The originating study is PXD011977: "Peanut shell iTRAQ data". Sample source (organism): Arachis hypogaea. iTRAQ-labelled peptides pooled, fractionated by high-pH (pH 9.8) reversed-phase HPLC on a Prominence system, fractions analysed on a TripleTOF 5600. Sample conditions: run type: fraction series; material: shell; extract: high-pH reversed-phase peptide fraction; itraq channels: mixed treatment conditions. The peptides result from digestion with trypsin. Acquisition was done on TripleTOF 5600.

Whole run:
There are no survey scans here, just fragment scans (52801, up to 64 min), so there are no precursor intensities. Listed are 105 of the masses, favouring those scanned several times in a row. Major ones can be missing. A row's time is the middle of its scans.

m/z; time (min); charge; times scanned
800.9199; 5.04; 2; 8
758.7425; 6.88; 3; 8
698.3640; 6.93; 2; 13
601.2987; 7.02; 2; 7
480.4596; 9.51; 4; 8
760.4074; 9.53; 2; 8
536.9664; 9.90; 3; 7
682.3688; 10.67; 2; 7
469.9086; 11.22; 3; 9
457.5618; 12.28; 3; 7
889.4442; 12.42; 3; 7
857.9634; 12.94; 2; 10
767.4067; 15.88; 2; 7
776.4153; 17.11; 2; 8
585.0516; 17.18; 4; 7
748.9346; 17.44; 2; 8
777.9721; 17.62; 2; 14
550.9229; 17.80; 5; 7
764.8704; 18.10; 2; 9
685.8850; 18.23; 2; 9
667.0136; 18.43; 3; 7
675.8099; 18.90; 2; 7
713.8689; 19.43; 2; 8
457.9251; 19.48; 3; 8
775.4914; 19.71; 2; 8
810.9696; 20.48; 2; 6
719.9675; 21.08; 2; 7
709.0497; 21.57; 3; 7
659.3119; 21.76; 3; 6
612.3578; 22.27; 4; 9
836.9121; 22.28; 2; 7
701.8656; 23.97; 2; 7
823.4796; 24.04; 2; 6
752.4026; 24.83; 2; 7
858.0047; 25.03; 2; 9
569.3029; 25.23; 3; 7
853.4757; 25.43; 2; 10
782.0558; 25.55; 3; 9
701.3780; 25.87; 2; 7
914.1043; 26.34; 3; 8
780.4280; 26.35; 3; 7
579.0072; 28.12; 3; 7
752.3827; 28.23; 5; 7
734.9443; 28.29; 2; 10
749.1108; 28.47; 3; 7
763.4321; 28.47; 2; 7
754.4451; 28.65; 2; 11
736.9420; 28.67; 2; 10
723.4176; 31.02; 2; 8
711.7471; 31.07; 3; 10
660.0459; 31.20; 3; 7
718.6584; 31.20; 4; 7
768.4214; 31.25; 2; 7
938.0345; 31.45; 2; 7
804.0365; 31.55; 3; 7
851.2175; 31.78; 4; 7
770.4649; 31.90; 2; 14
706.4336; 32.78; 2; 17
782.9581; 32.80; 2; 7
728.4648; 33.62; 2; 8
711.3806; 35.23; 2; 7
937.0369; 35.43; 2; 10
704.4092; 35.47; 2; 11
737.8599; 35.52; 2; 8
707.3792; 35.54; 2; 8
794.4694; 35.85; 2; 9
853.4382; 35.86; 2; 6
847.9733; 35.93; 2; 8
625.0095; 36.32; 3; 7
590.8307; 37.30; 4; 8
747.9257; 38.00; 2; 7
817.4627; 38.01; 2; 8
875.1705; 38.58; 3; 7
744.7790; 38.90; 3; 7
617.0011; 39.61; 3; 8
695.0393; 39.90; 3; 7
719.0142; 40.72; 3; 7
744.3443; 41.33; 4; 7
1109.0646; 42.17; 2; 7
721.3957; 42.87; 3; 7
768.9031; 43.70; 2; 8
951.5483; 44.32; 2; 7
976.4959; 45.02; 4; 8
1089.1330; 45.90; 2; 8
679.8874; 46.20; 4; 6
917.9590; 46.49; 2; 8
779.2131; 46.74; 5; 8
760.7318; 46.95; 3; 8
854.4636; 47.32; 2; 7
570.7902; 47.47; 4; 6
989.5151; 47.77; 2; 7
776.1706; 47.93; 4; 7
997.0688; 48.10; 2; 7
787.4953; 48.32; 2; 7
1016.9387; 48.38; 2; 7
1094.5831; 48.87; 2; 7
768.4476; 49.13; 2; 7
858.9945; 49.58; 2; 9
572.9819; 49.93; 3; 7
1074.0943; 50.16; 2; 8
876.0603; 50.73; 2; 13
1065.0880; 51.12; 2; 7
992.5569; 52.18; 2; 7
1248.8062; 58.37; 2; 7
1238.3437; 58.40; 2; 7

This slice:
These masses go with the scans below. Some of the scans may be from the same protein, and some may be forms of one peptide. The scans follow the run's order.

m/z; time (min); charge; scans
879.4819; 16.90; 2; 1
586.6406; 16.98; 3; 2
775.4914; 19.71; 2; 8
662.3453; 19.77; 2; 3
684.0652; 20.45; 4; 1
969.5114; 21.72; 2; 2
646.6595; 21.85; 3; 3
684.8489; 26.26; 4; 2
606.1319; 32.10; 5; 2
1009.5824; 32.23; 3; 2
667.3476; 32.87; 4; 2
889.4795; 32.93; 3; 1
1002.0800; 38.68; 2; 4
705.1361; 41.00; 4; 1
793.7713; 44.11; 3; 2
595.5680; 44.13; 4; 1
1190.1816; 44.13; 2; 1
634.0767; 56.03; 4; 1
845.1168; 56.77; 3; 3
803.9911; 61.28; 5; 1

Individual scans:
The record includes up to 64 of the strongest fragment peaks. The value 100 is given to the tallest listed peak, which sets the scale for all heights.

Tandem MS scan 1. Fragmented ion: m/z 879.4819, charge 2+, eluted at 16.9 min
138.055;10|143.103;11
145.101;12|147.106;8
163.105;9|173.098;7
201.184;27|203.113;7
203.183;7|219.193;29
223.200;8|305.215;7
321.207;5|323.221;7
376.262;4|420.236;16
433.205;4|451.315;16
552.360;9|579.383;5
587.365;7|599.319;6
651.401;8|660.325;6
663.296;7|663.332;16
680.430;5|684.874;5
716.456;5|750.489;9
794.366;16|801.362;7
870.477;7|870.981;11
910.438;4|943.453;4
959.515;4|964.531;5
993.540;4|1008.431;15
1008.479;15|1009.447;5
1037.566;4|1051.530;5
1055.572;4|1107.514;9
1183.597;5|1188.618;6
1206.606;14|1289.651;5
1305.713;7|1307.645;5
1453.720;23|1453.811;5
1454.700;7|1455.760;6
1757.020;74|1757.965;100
Identified fragments:
451.315,y1+ +K[iTRAQ8plex]
552.360,y2+ +T
750.489,y4+ +VV
420.236,b1+ +[iTRAQ8plex]-D
663.332,b3+ +NE
794.366,b4+ +M
1008.479,b6+ +VD
1107.514,b7+ +V
1206.606,b8+ +V
1307.645,b9+ +T
1289.651,b9-H2O+
870.477,precursor-H2O++
870.981,precursor-NH3++
Proposed sequence: [iTRAQ8plex]-DNEMVDVVTK[iTRAQ8plex] - 0.99

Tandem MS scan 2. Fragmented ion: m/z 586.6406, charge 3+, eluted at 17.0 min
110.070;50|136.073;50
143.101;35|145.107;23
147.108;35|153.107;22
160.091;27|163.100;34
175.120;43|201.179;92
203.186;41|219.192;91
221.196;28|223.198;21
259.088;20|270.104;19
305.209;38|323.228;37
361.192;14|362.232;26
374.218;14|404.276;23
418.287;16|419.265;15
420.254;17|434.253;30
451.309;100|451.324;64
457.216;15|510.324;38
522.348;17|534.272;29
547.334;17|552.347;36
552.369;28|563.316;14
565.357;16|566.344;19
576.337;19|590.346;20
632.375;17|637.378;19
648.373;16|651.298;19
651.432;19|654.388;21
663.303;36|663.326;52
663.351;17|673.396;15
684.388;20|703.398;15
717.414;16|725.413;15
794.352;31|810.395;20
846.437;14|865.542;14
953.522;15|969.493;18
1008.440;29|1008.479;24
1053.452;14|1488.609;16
Same neutral mass as scan 1, at another charge and at about the same time. Shared peaks include that scan's b3+, b4+, b6+, y1+ and y2+.
Identified fragments:
451.324,y1+ +K[iTRAQ8plex]
552.369,y2+ +T
651.432,y3+ +V
865.542,y5+ +DV
663.326,b3+ +[iTRAQ8plex]-DNE
794.352,b4+ +M
1008.479,b6+ +VD
Proposed sequence: [iTRAQ8plex]-DNEMVDVVTK[iTRAQ8plex] - 0.90

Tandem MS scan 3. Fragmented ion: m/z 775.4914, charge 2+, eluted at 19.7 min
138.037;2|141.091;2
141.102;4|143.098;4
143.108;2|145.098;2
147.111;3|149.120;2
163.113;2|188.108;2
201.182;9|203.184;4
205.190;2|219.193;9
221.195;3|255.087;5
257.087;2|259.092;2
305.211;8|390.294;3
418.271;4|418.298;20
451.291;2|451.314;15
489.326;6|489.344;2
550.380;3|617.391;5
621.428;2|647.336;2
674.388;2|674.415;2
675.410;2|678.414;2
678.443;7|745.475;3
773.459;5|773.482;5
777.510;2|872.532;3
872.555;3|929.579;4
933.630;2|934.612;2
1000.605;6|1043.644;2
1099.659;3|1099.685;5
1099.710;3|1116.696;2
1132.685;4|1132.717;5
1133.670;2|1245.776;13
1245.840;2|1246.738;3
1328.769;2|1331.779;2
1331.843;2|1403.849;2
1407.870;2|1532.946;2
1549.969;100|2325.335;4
Identified fragments:
451.314,y1+ +K[iTRAQ8plex]
550.380,y2+ +V
621.428,y3+ +A
678.443,y4+ +G
777.510,y5+ +V
1132.685,y9+
418.298,b1+ +[iTRAQ8plex]-I
489.326,b2+ +A
617.391,b3+ +Q
674.415,b4+ +G
773.482,b5+ +V
872.555,b6+ +V
929.579,b7+ +G
1000.605,b8+ +A
1099.685,b9+ +V
390.294,a1+
305.211,cleaved tag
Proposed sequence: [iTRAQ8plex]-IAQGVVGAVK[iTRAQ8plex] - 0.99

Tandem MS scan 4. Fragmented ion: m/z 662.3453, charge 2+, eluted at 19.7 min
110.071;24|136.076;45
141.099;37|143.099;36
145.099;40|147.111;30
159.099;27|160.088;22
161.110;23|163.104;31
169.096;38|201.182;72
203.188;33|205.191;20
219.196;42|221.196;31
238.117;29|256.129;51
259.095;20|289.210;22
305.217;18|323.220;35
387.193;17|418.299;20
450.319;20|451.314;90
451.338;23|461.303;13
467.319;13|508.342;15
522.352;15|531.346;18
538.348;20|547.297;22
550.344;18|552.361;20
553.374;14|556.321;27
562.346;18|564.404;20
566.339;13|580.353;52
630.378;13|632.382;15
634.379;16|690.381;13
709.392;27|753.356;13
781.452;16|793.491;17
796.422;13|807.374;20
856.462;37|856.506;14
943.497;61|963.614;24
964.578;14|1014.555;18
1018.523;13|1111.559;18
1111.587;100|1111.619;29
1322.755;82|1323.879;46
Identified fragments:
451.314,y1+ +K[iTRAQ8plex]
580.353,y2+ +E
709.392,y3+ +E
856.462,y4+ +F
943.497,y5+ +S
1111.587,y7+ +PA
562.346,y2-H2O+
547.297,y7-H2O++
238.117,int PAS-H2O
256.129,int PAS
Proposed sequence: [Acetyl]-AVPASFEEK[iTRAQ8plex] - 0.99

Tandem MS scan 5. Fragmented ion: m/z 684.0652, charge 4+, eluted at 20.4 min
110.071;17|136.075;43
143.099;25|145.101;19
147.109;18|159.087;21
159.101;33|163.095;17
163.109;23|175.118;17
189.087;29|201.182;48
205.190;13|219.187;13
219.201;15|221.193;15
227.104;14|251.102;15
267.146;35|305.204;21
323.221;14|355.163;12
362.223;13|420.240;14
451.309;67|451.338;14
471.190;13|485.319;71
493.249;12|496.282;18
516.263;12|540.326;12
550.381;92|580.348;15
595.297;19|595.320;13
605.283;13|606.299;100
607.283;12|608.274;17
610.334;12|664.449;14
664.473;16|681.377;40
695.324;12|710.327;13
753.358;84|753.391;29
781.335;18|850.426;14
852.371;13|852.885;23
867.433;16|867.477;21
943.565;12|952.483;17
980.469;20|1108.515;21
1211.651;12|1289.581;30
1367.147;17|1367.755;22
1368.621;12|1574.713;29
Identified fragments:
175.118,y1+ +R
610.334,y5+
681.377,y6+ +A
420.240,b1+ +[iTRAQ8plex]-D
606.299,b3+ +AD
516.263,b7++
1289.581,b9+ +EE
1574.713,b12+ +VAD
852.371,b13++ +E
850.426,y7-NH3+
110.071,immonium H
136.075,immonium Y
Proposed sequence: [iTRAQ8plex]-DADGRPDEEVADEYWANHIAR - 0.90

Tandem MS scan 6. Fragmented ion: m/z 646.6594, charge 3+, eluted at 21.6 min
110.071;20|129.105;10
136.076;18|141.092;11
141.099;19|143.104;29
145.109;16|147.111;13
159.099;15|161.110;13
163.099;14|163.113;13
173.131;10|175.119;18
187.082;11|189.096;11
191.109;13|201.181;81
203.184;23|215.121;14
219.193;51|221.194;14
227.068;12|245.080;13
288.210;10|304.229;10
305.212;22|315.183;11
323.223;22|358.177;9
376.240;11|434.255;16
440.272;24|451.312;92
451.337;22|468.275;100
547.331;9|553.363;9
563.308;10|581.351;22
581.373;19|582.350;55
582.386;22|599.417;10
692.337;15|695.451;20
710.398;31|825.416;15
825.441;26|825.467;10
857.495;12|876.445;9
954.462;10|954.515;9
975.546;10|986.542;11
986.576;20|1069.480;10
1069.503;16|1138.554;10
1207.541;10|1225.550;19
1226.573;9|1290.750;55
Identified fragments:
451.312,y1+ +K[iTRAQ8plex]
582.350,y2+ +M
695.451,y3+ +L
468.275,b1+ +[iTRAQ8plex]-Y
581.351,b2+ +L
710.398,b3+ +E
825.441,b4+ +D
954.462,b5+ +E
1069.503,b6+ +D
1225.550,b8-H2O+
440.272,a1+
553.363,a2+
136.076,immonium Y
305.212,cleaved tag
Proposed sequence: [iTRAQ8plex]-YLEDEDSSLMK[iTRAQ8plex] - 0.99

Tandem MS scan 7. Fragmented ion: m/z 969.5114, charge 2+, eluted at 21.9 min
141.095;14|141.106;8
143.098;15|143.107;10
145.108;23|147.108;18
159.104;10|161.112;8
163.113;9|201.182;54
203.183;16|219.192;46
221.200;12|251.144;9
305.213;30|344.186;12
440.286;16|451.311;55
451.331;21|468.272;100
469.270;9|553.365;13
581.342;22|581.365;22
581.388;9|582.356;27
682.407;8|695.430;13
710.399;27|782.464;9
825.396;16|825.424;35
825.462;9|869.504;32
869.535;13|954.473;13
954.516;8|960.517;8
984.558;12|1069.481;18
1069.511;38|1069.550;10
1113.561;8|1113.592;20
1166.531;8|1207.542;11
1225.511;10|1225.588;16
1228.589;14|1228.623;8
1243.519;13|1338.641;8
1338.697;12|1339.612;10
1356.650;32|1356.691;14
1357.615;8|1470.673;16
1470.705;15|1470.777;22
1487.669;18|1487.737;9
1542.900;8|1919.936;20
Same neutral mass as scan 6, at another charge and at about the same time. The peaks in common include scan 6's b1+, b2+, b3+, b4+, b5+, b6+, y1+ and y2+.
Identified fragments:
451.311,y1+ +K[iTRAQ8plex]
582.356,y2+ +M
695.430,y3+ +L
782.464,y4+ +S
869.504,y5+ +S
1113.592,y7+ +ED
1228.589,y8+ +D
1357.615,y9+ +E
1470.705,y10+ +L
468.272,b1+ +[iTRAQ8plex]-Y
581.365,b2+ +L
710.399,b3+ +E
825.424,b4+ +D
954.473,b5+ +E
1069.511,b6+ +D
1356.650,b9+ +SSL
1487.669,b10+ +M
1339.612,y9-H2O+
1338.641,b9-H2O+
440.286,a1+
553.365,a2+
682.407,a3+
305.213,cleaved tag
Proposed sequence: [iTRAQ8plex]-YLEDEDSSLMK[iTRAQ8plex] - 0.99

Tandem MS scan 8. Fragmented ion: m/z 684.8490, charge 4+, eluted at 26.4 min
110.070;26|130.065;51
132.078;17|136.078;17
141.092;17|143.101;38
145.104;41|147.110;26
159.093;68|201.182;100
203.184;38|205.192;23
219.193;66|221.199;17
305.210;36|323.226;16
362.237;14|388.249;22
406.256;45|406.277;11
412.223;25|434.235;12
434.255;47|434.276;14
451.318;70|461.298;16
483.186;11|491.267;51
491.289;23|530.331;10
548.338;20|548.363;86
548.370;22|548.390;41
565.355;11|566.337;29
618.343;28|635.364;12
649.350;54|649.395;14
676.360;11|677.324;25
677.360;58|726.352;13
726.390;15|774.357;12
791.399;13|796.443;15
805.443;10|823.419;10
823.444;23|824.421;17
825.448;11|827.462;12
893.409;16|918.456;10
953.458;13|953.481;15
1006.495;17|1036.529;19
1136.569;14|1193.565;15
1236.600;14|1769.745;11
Identified fragments:
451.318,y1+ +K[iTRAQ8plex]
548.370,y2+ +P
434.255,b1+ +[iTRAQ8plex]-E
677.360,b3+ +GW
824.421,b4+ +F
953.458,b5+ +E
406.256,a1+
159.093,immonium W
305.210,cleaved tag
Proposed sequence: [iTRAQ8plex]-EGWFETEIK[iTRAQ8plex]DDDDPK[iTRAQ8plex] - 0.90

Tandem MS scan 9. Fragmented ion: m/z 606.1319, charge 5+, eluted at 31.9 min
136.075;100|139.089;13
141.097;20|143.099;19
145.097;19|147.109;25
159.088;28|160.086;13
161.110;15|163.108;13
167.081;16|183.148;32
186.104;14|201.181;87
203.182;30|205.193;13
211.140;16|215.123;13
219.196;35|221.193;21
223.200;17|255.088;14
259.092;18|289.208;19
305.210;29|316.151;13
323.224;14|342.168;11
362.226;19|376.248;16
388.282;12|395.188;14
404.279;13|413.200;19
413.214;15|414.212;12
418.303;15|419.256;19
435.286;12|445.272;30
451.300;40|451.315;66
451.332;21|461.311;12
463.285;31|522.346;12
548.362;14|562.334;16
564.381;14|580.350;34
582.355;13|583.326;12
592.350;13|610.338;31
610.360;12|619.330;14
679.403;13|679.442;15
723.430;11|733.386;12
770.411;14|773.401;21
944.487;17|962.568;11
Identified fragments:
451.315,y1+ +K[iTRAQ8plex]
580.350,y2+ +E
679.442,y3+ +V
962.568,y6+ +PSV
362.226,b1+ +[iTRAQ8plex]-G
463.285,b2+ +T
610.360,b3+ +F
773.401,b4+ +Y
944.487,b6+ +GN
770.411,b8++ +YK[iTRAQ8plex]
445.272,b2-H2O+
592.350,b3-H2O+
435.286,a2+
582.355,a3+
316.151,int LSD
413.200,int PLSD
136.075,immonium Y
305.210,cleaved tag
Proposed sequence: [iTRAQ8plex]-GTFYGNYK[iTRAQ8plex]PLSDIPSVVEK[iTRAQ8plex] - 0.99

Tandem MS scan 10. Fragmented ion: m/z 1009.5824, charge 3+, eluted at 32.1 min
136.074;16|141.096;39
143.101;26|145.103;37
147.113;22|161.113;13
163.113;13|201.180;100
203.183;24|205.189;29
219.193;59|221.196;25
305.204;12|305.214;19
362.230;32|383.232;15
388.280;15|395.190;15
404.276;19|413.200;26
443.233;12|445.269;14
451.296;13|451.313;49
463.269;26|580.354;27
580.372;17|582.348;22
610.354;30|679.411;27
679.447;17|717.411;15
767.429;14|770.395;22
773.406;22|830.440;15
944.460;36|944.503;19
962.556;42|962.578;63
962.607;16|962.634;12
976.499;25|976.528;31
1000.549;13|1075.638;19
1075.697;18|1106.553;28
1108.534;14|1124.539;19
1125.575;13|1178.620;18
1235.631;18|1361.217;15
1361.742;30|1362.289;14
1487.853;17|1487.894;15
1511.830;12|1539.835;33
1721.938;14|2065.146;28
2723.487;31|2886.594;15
Same neutral mass as scan 9, in a different charge state and at about the same time. The peaks in common include that scan's b1+, b3+, b4+, y1+, y2+ and y6+.
Identified fragments:
451.313,y1+ +K[iTRAQ8plex]
580.354,y2+ +E
962.578,y6+
1487.853,y11+
362.230,b1+ +[iTRAQ8plex]-G
610.354,b3+ +TF
773.406,b4+ +Y
830.440,b5+ +G
944.460,b6+ +N
1539.835,b8+ +YK[iTRAQ8plex]
976.528,b12++
2065.146,b13+ +I
445.269,b2-H2O+
582.348,a3+
1511.830,a8+
413.200,int PLSD
767.429,int GNYK[iTRAQ8plex]
136.074,immonium Y
Proposed sequence: [iTRAQ8plex]-GTFYGNYK[iTRAQ8plex]PLSDIPSVVEK[iTRAQ8plex] - 0.99

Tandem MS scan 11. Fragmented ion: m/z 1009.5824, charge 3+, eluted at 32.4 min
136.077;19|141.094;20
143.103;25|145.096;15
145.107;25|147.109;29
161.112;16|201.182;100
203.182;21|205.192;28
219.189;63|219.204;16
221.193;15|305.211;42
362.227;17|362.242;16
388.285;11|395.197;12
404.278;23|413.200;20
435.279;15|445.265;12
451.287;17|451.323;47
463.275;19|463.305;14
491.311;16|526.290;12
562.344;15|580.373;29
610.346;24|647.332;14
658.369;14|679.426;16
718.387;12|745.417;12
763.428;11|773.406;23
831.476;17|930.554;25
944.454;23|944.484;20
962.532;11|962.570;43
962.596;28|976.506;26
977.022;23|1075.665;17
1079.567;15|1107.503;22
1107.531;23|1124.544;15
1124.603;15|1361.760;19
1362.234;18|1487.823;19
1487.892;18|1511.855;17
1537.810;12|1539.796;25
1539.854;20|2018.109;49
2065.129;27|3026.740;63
Same precursor as scan 10 and at about the same time. Recurring here: that scan's b1+, b3+, b4+, b8+, b12++, b13+, y1+ and y6+.
Identified fragments:
451.323,y1+ +K[iTRAQ8plex]
679.426,y3+ +VE
962.570,y6+ +PSV
1075.665,y7+ +I
1487.892,y11+
362.227,b1+ +[iTRAQ8plex]-G
463.275,b2+ +T
610.346,b3+ +F
773.406,b4+ +Y
944.484,b6+ +GN
1107.531,b7+ +Y
1539.854,b8+ +K[iTRAQ8plex]
976.506,b12++
2065.129,b13+ +I
562.344,y2-H2O+
445.265,b2-H2O+
435.279,a2+
745.417,a4+
413.200,int PLSD
136.077,immonium Y
305.211,cleaved tag
Proposed sequence: [iTRAQ8plex]-GTFYGNYK[iTRAQ8plex]PLSDIPSVVEK[iTRAQ8plex] - 0.99

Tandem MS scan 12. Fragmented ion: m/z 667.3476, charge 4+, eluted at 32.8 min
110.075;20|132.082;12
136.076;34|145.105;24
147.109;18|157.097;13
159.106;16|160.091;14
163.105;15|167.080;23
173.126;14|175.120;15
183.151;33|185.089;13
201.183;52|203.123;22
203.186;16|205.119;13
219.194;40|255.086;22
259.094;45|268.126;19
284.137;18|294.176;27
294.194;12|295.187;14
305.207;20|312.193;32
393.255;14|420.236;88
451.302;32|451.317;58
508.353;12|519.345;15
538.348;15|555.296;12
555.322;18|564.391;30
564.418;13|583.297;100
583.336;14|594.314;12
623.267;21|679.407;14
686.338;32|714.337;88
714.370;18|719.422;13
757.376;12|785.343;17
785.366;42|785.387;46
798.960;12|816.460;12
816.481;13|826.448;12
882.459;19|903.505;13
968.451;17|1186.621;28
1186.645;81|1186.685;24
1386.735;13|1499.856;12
Identified fragments:
451.317,y1+ +K[iTRAQ8plex]
564.391,y2+ +L
816.481,y4+ +HD
903.505,y5+ +S
1186.645,y7+ +PW
1386.735,y9+ +TV
1499.856,y10+ +I
798.960,y11++ +P
420.236,b1+ +[iTRAQ8plex]-D
583.297,b2+ +Y
714.337,b3+ +M
785.387,b4+ +A
555.296,a2+
686.338,a3+
757.376,a4+
136.076,immonium Y
Proposed sequence: [iTRAQ8plex]-DYMAPSTPITVPWSHDLK[iTRAQ8plex] - 0.99

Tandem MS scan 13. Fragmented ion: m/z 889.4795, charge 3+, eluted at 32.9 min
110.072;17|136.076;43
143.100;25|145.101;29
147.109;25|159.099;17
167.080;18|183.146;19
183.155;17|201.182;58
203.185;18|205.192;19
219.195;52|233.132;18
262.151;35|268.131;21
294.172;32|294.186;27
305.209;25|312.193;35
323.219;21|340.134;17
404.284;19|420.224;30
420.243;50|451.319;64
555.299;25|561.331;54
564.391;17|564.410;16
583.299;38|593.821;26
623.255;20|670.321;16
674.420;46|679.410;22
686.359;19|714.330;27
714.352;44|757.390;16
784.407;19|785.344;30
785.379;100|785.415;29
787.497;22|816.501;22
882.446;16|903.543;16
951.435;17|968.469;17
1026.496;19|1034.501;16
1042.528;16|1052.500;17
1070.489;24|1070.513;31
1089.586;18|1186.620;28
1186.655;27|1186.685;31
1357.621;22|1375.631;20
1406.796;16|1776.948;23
Same neutral mass as scan 12, at another charge and at about the same time. Recurring here: scan 12's b1+, b2+, b3+, b4+, y1+ and y7+.
Identified fragments:
451.319,y1+ +K[iTRAQ8plex]
564.410,y2+ +L
816.501,y4+ +HD
1089.586,y6+ +WS
1186.655,y7+ +P
593.821,y7++
420.243,b1+ +[iTRAQ8plex]-D
583.299,b2+ +Y
714.352,b3+ +M
785.379,b4+ +A
882.446,b5+ +P
1070.513,b7+ +ST
1052.500,b7-H2O+
555.299,a2+
686.359,a3+
757.390,a4+
312.193,int TPI
623.255,int PWSHD
110.072,immonium H
136.076,immonium Y
Proposed sequence: [iTRAQ8plex]-DYMAPSTPITVPWSHDLK[iTRAQ8plex] - 0.99

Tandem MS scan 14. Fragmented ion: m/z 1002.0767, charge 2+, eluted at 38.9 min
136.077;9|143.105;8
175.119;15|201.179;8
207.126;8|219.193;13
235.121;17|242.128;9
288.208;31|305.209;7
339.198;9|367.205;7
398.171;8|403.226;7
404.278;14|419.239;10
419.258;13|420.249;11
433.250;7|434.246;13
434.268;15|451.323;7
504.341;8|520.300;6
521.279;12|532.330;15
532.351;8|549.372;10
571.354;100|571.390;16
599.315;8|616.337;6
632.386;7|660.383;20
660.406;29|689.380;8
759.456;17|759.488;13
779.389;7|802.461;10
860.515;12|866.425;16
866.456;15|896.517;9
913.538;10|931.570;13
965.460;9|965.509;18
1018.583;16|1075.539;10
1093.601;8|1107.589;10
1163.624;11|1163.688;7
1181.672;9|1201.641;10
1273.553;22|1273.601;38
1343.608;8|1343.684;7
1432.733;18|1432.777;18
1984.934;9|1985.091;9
Identified fragments:
175.119,y1+ +R
288.208,y2+ +L
571.354,y5+ +PSV
896.517,y8+ +PLD
1201.641,y11+ +GFT
521.279,b2+ +[iTRAQ8plex]-ES
689.380,b4+ +PA
802.461,b5+ +L
1107.589,b8+ +GFT
1432.777,b11+ +PLD
Proposed sequence: [iTRAQ8plex]-ESPALGFTPLDPSVLR - 0.90

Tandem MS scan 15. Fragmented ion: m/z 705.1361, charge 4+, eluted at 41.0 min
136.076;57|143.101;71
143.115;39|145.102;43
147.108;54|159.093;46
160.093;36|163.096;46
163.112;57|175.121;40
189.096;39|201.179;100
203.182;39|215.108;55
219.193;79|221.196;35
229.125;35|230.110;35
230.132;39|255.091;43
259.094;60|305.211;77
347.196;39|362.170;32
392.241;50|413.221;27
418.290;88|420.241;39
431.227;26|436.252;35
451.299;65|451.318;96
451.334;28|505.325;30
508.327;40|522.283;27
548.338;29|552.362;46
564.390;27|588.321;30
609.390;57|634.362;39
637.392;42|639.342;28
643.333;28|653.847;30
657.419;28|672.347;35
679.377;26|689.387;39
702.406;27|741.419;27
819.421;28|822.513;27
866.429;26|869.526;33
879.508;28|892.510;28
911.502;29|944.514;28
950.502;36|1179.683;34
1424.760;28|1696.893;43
Identified fragments: none
Proposed sequence: not identified

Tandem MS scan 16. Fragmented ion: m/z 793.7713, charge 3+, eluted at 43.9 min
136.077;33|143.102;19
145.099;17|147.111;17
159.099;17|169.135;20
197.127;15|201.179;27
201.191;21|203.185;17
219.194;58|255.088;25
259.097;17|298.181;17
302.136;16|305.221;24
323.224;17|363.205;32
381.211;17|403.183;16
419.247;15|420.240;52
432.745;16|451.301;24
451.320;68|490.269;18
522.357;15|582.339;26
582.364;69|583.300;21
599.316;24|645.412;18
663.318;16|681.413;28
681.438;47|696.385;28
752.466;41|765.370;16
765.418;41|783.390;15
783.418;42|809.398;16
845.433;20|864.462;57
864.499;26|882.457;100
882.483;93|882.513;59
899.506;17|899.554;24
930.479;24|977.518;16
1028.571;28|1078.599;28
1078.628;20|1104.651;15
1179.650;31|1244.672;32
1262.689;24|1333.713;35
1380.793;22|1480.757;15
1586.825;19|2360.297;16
Identified fragments:
451.320,y1+ +K[iTRAQ8plex]
582.364,y2+ +M
681.438,y3+ +V
752.466,y4+ +A
1028.571,y6+ +EF
420.240,b1+ +[iTRAQ8plex]-D
583.300,b2+ +Y
696.385,b3+ +L
783.418,b4+ +S
882.483,b5+ +V
1078.599,b7+ +PV
1179.650,b8+ +T
1480.757,b11+ +TAE
882.513,y5-NH3+
765.418,b4-H2O+
864.462,b5-H2O+
1262.689,b9-H2O+
1333.713,b10-H2O+
169.135,int VP-CO
197.127,int VP
302.136,int TAE
403.183,int TTAE
136.077,immonium Y
Proposed sequence: [iTRAQ8plex]-DYLSVPVTTAEFAVMK[iTRAQ8plex] - 0.99

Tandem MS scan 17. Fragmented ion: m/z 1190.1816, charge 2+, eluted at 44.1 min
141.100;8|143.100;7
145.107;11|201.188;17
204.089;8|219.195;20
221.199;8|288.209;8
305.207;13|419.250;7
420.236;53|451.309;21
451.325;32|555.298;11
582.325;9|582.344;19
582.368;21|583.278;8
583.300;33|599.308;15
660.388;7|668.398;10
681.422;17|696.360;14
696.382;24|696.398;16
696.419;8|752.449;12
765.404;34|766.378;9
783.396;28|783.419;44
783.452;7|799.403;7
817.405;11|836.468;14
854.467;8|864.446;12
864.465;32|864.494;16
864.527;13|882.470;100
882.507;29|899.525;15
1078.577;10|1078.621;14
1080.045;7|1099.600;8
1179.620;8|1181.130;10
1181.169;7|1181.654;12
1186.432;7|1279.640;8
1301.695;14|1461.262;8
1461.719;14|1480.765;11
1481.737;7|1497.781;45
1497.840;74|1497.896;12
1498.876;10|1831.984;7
The same neutral mass as scan 16, at another charge and at about the same time. The peaks in common include that scan's b4+, b5+, b7+, b11+, y1+, y2+, y3+ and y4+.
Identified fragments:
451.325,y1+ +K[iTRAQ8plex]
582.368,y2+ +M
681.422,y3+ +V
752.449,y4+ +A
899.525,y5+ +F
1099.600,y7+ +AE
1301.695,y9+ +TT
1497.840,y11+ +PV
420.236,b1+ +[iTRAQ8plex]-D
583.300,b2+ +Y
696.382,b3+ +L
783.419,b4+ +S
882.470,b5+ +V
1078.621,b7+ +PV
1480.765,b11+
882.507,y5-NH3+
765.404,b4-H2O+
864.465,b5-H2O+
555.298,a2+
668.398,a3+
1181.169,precursor-H2O++
1181.654,precursor-NH3++
Proposed sequence: [iTRAQ8plex]-DYLSVPVTTAEFAVMK[iTRAQ8plex] - 0.99

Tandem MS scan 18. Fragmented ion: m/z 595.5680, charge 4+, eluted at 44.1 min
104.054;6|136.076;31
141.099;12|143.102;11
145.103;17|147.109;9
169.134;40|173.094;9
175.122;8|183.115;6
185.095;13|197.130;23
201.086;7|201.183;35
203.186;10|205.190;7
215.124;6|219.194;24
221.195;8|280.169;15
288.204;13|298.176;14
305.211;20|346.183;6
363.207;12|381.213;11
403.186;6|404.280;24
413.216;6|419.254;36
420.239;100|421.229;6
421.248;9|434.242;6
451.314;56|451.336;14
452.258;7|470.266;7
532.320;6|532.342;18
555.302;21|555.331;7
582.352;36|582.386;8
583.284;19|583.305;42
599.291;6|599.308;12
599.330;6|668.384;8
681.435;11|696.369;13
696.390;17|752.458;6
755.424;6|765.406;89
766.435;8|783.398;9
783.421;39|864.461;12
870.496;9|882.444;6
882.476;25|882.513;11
The same neutral mass as scan 16, in a different charge state and at about the same time. Shared peaks include scan 16's b2+, b3+, b4+, b5+, y1+, y2+, y3+ and y4+.
Identified fragments:
451.314,y1+ +K[iTRAQ8plex]
582.352,y2+ +M
681.435,y3+ +V
752.458,y4+ +A
420.239,b1+ +[iTRAQ8plex]-D
583.305,b2+ +Y
696.390,b3+ +L
783.421,b4+ +S
882.476,b5+ +V
882.513,y5-NH3+
765.406,b4-H2O+
864.461,b5-H2O+
555.302,a2+
668.384,a3+
755.424,a4+
169.134,int VP-CO
173.094,int TA
197.130,int VP
201.086,int AE
298.176,int PVT
104.054,immonium M
136.076,immonium Y
305.211,cleaved tag
Proposed sequence: [iTRAQ8plex]-DYLSVPVTTAEFAVMK[iTRAQ8plex] - 0.99

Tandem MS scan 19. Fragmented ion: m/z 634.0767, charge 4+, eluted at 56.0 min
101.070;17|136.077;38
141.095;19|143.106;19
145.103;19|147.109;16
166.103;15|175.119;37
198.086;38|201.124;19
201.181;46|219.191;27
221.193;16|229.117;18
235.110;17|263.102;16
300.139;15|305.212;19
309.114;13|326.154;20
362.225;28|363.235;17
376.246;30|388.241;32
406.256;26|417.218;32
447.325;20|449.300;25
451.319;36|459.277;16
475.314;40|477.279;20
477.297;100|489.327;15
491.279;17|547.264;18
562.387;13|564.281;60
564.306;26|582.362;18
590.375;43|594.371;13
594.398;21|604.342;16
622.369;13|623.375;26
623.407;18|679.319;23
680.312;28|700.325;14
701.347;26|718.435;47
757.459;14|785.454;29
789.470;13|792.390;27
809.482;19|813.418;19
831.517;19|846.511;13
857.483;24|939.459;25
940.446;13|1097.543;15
Identified fragments:
175.119,y1+ +R
417.218,y4+ +GGQ
564.281,y5+ +F
679.319,y6+ +D
792.390,y7+ +I
939.459,y8+ +F
1097.543,y10+ +SA
406.256,b1+ +[iTRAQ8plex]-T
477.297,b2+ +A
590.375,b3+ +I
718.435,b4+ +Q
789.470,b5+ +A
846.511,b6+ +G
547.264,y5-NH3+
700.325,y13-NH3++
459.277,b2-H2O+
449.300,a2+
562.387,a3+
101.070,immonium Q
305.212,cleaved tag
Proposed sequence: [iTRAQ8plex]-TAIQAGSALAFTSAFIDFGGQR - 0.99

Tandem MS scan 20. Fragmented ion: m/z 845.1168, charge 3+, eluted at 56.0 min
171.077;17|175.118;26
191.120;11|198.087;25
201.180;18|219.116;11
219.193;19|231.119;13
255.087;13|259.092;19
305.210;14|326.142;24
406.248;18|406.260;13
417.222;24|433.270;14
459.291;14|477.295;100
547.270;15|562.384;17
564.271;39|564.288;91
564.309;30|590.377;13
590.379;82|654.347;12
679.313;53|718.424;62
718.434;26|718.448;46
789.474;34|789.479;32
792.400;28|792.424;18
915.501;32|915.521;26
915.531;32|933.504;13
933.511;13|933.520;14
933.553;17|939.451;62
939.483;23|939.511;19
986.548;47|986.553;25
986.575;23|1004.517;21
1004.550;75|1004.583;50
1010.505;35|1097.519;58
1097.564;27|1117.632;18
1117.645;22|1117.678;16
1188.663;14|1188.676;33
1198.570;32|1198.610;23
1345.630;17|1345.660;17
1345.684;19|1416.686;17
Same neutral mass as scan 19, in a different charge state and at about the same time. The peaks in common include that scan's b4+, b5+, y1+, y4+, y5+, y6+, y7+ and y10+.
Identified fragments:
175.118,y1+ +R
417.222,y4+ +GGQ
564.288,y5+ +F
679.313,y6+ +D
792.400,y7+ +I
939.483,y8+ +F
1010.505,y9+ +A
1097.519,y10+ +S
1198.570,y11+ +T
1345.660,y12+ +F
1416.686,y13+ +A
406.260,b1+ +[iTRAQ8plex]-T
477.295,b2+ +A
590.379,b3+ +I
718.434,b4+ +Q
789.479,b5+ +A
933.520,b7+ +GS
1004.583,b8+ +A
1117.645,b9+ +L
1188.676,b10+ +A
547.270,y5-NH3+
459.291,b2-H2O+
915.521,b7-H2O+
986.553,b8-H2O+
562.384,a3+
305.210,cleaved tag
Proposed sequence: [iTRAQ8plex]-TAIQAGSALAFTSAFIDFGGQR - 0.99

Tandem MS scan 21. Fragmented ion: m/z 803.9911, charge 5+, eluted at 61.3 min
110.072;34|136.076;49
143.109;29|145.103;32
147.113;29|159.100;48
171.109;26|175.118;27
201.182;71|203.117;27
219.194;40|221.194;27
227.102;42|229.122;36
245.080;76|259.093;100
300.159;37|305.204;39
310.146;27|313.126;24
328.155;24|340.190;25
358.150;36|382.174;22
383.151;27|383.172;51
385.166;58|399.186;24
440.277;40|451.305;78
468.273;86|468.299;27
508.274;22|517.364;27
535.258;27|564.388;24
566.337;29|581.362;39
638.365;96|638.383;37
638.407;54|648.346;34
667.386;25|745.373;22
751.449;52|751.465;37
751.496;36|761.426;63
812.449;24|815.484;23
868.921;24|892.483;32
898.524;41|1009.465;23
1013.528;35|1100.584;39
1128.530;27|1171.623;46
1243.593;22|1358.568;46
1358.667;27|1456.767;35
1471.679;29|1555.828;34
Identified fragments:
175.118,y1+ +R
535.258,y4+ +MTQ
648.346,y5+ +L
761.426,y6+ +I
1013.528,y8+ +HD
1128.530,y9+ +D
1243.593,y10+ +D
1358.568,y11+ +D
1471.679,y12+ +I
468.273,b1+ +[iTRAQ8plex]-Y
581.362,b2+ +I
638.383,b3+ +G
751.465,b4+ +I
898.524,b5+ +F
1100.584,b7+ +SD
1171.623,b8+ +A
440.277,a1+
399.186,int PTEA
110.072,immonium H
136.076,immonium Y
Proposed sequence: [iTRAQ8plex]-YIGIFSDAIDEIMPEPTEAFIDDDHDILMTQR as its M+1 isotope - 0.90

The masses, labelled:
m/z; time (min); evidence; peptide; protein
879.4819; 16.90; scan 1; [iTRAQ8plex]-DNEMVDVVTK[iTRAQ8plex]; a variant or close relative of Inosine-5'-monophosphate dehydrogenase (A0A445EAD2)
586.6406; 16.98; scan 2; [iTRAQ8plex]-DNEMVDVVTK[iTRAQ8plex]; a variant or close relative of Inosine-5'-monophosphate dehydrogenase (A0A445EAD2)
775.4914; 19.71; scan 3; [iTRAQ8plex]-IAQGVVGAVK[iTRAQ8plex]; Inosine-5'-monophosphate dehydrogenase (A0A445EAD2)
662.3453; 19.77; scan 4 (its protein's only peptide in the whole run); [Acetyl]-AVPASFEEK[iTRAQ8plex]; Uric acid degradation bifunctional protein TTL (A0A6B9V524) (rests on one peptide)
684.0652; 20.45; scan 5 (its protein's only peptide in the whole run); [iTRAQ8plex]-DADGRPDEEVADEYWANHIAR; Ubiquitin carboxyl-terminal hydrolase (A0A444YQ30) (rests on one peptide)
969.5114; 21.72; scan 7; [iTRAQ8plex]-YLEDEDSSLMK[iTRAQ8plex]; Uncharacterized protein (A0A444YHD0)
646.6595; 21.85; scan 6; [iTRAQ8plex]-YLEDEDSSLMK[iTRAQ8plex]; Uncharacterized protein (A0A444YHD0)
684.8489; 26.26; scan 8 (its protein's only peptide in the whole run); [iTRAQ8plex]-EGWFETEIK[iTRAQ8plex]DDDDPK[iTRAQ8plex]; MPN domain-containing protein (A0A444YHY9) (rests on one peptide)
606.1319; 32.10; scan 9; [iTRAQ8plex]-GTFYGNYK[iTRAQ8plex]PLSDIPSVVEK[iTRAQ8plex]; Alcohol dehydrogenase 1 (A0A444Y8L6)
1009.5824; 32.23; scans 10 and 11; [iTRAQ8plex]-GTFYGNYK[iTRAQ8plex]PLSDIPSVVEK[iTRAQ8plex]; Alcohol dehydrogenase 1 (A0A444Y8L6)
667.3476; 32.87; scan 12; [iTRAQ8plex]-DYMAPSTPITVPWSHDLK[iTRAQ8plex]; Inosine-5'-monophosphate dehydrogenase (A0A445EAD2)
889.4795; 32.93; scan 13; [iTRAQ8plex]-DYMAPSTPITVPWSHDLK[iTRAQ8plex]; Inosine-5'-monophosphate dehydrogenase (A0A445EAD2)
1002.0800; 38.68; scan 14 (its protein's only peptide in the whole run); [iTRAQ8plex]-ESPALGFTPLDPSVLR; DNA replication licensing factor MCM7 (A0A445CMT0) (rests on one peptide)
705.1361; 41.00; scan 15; unlabelled; -
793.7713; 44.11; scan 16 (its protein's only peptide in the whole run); [iTRAQ8plex]-DYLSVPVTTAEFAVMK[iTRAQ8plex]; Uncharacterized protein (A0A444YKS3) (rests on one peptide)
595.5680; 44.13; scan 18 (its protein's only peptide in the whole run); [iTRAQ8plex]-DYLSVPVTTAEFAVMK[iTRAQ8plex]; Uncharacterized protein (A0A444YKS3) (rests on one peptide)
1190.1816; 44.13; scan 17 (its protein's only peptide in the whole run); [iTRAQ8plex]-DYLSVPVTTAEFAVMK[iTRAQ8plex]; Uncharacterized protein (A0A444YKS3) (rests on one peptide)
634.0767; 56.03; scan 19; [iTRAQ8plex]-TAIQAGSALAFTSAFIDFGGQR; Uncharacterized protein (A0A444YHD0)
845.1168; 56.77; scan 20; [iTRAQ8plex]-TAIQAGSALAFTSAFIDFGGQR; Uncharacterized protein (A0A444YHD0)
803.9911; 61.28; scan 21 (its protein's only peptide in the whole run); [iTRAQ8plex]-YIGIFSDAIDEIMPEPTEAFIDDDHDILMTQR as its M+1 isotope; DNA replication licensing factor MCM7 (A0A445CMT0) (rests on one peptide)

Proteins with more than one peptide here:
- Scans 1, 2, 3, 12 and 13: 3 peptides of Inosine-5'-monophosphate dehydrogenase (Ahy_A02g006598, A0A445EAD2) or of its close relatives.
- Scans 6, 7, 19 and 20: 2 peptides of Uncharacterized protein (Ahy_A06g026658, A0A444YHD0). These scans cover residues 10-20 and 118-139 of its 164 residues.
- Scans 14 and 21: 2 peptides of DNA replication licensing factor MCM7 (Ahy_A06g027112, A0A445CMT0). These scans cover residues 667-698 and 1135-1150 of its 1312 residues.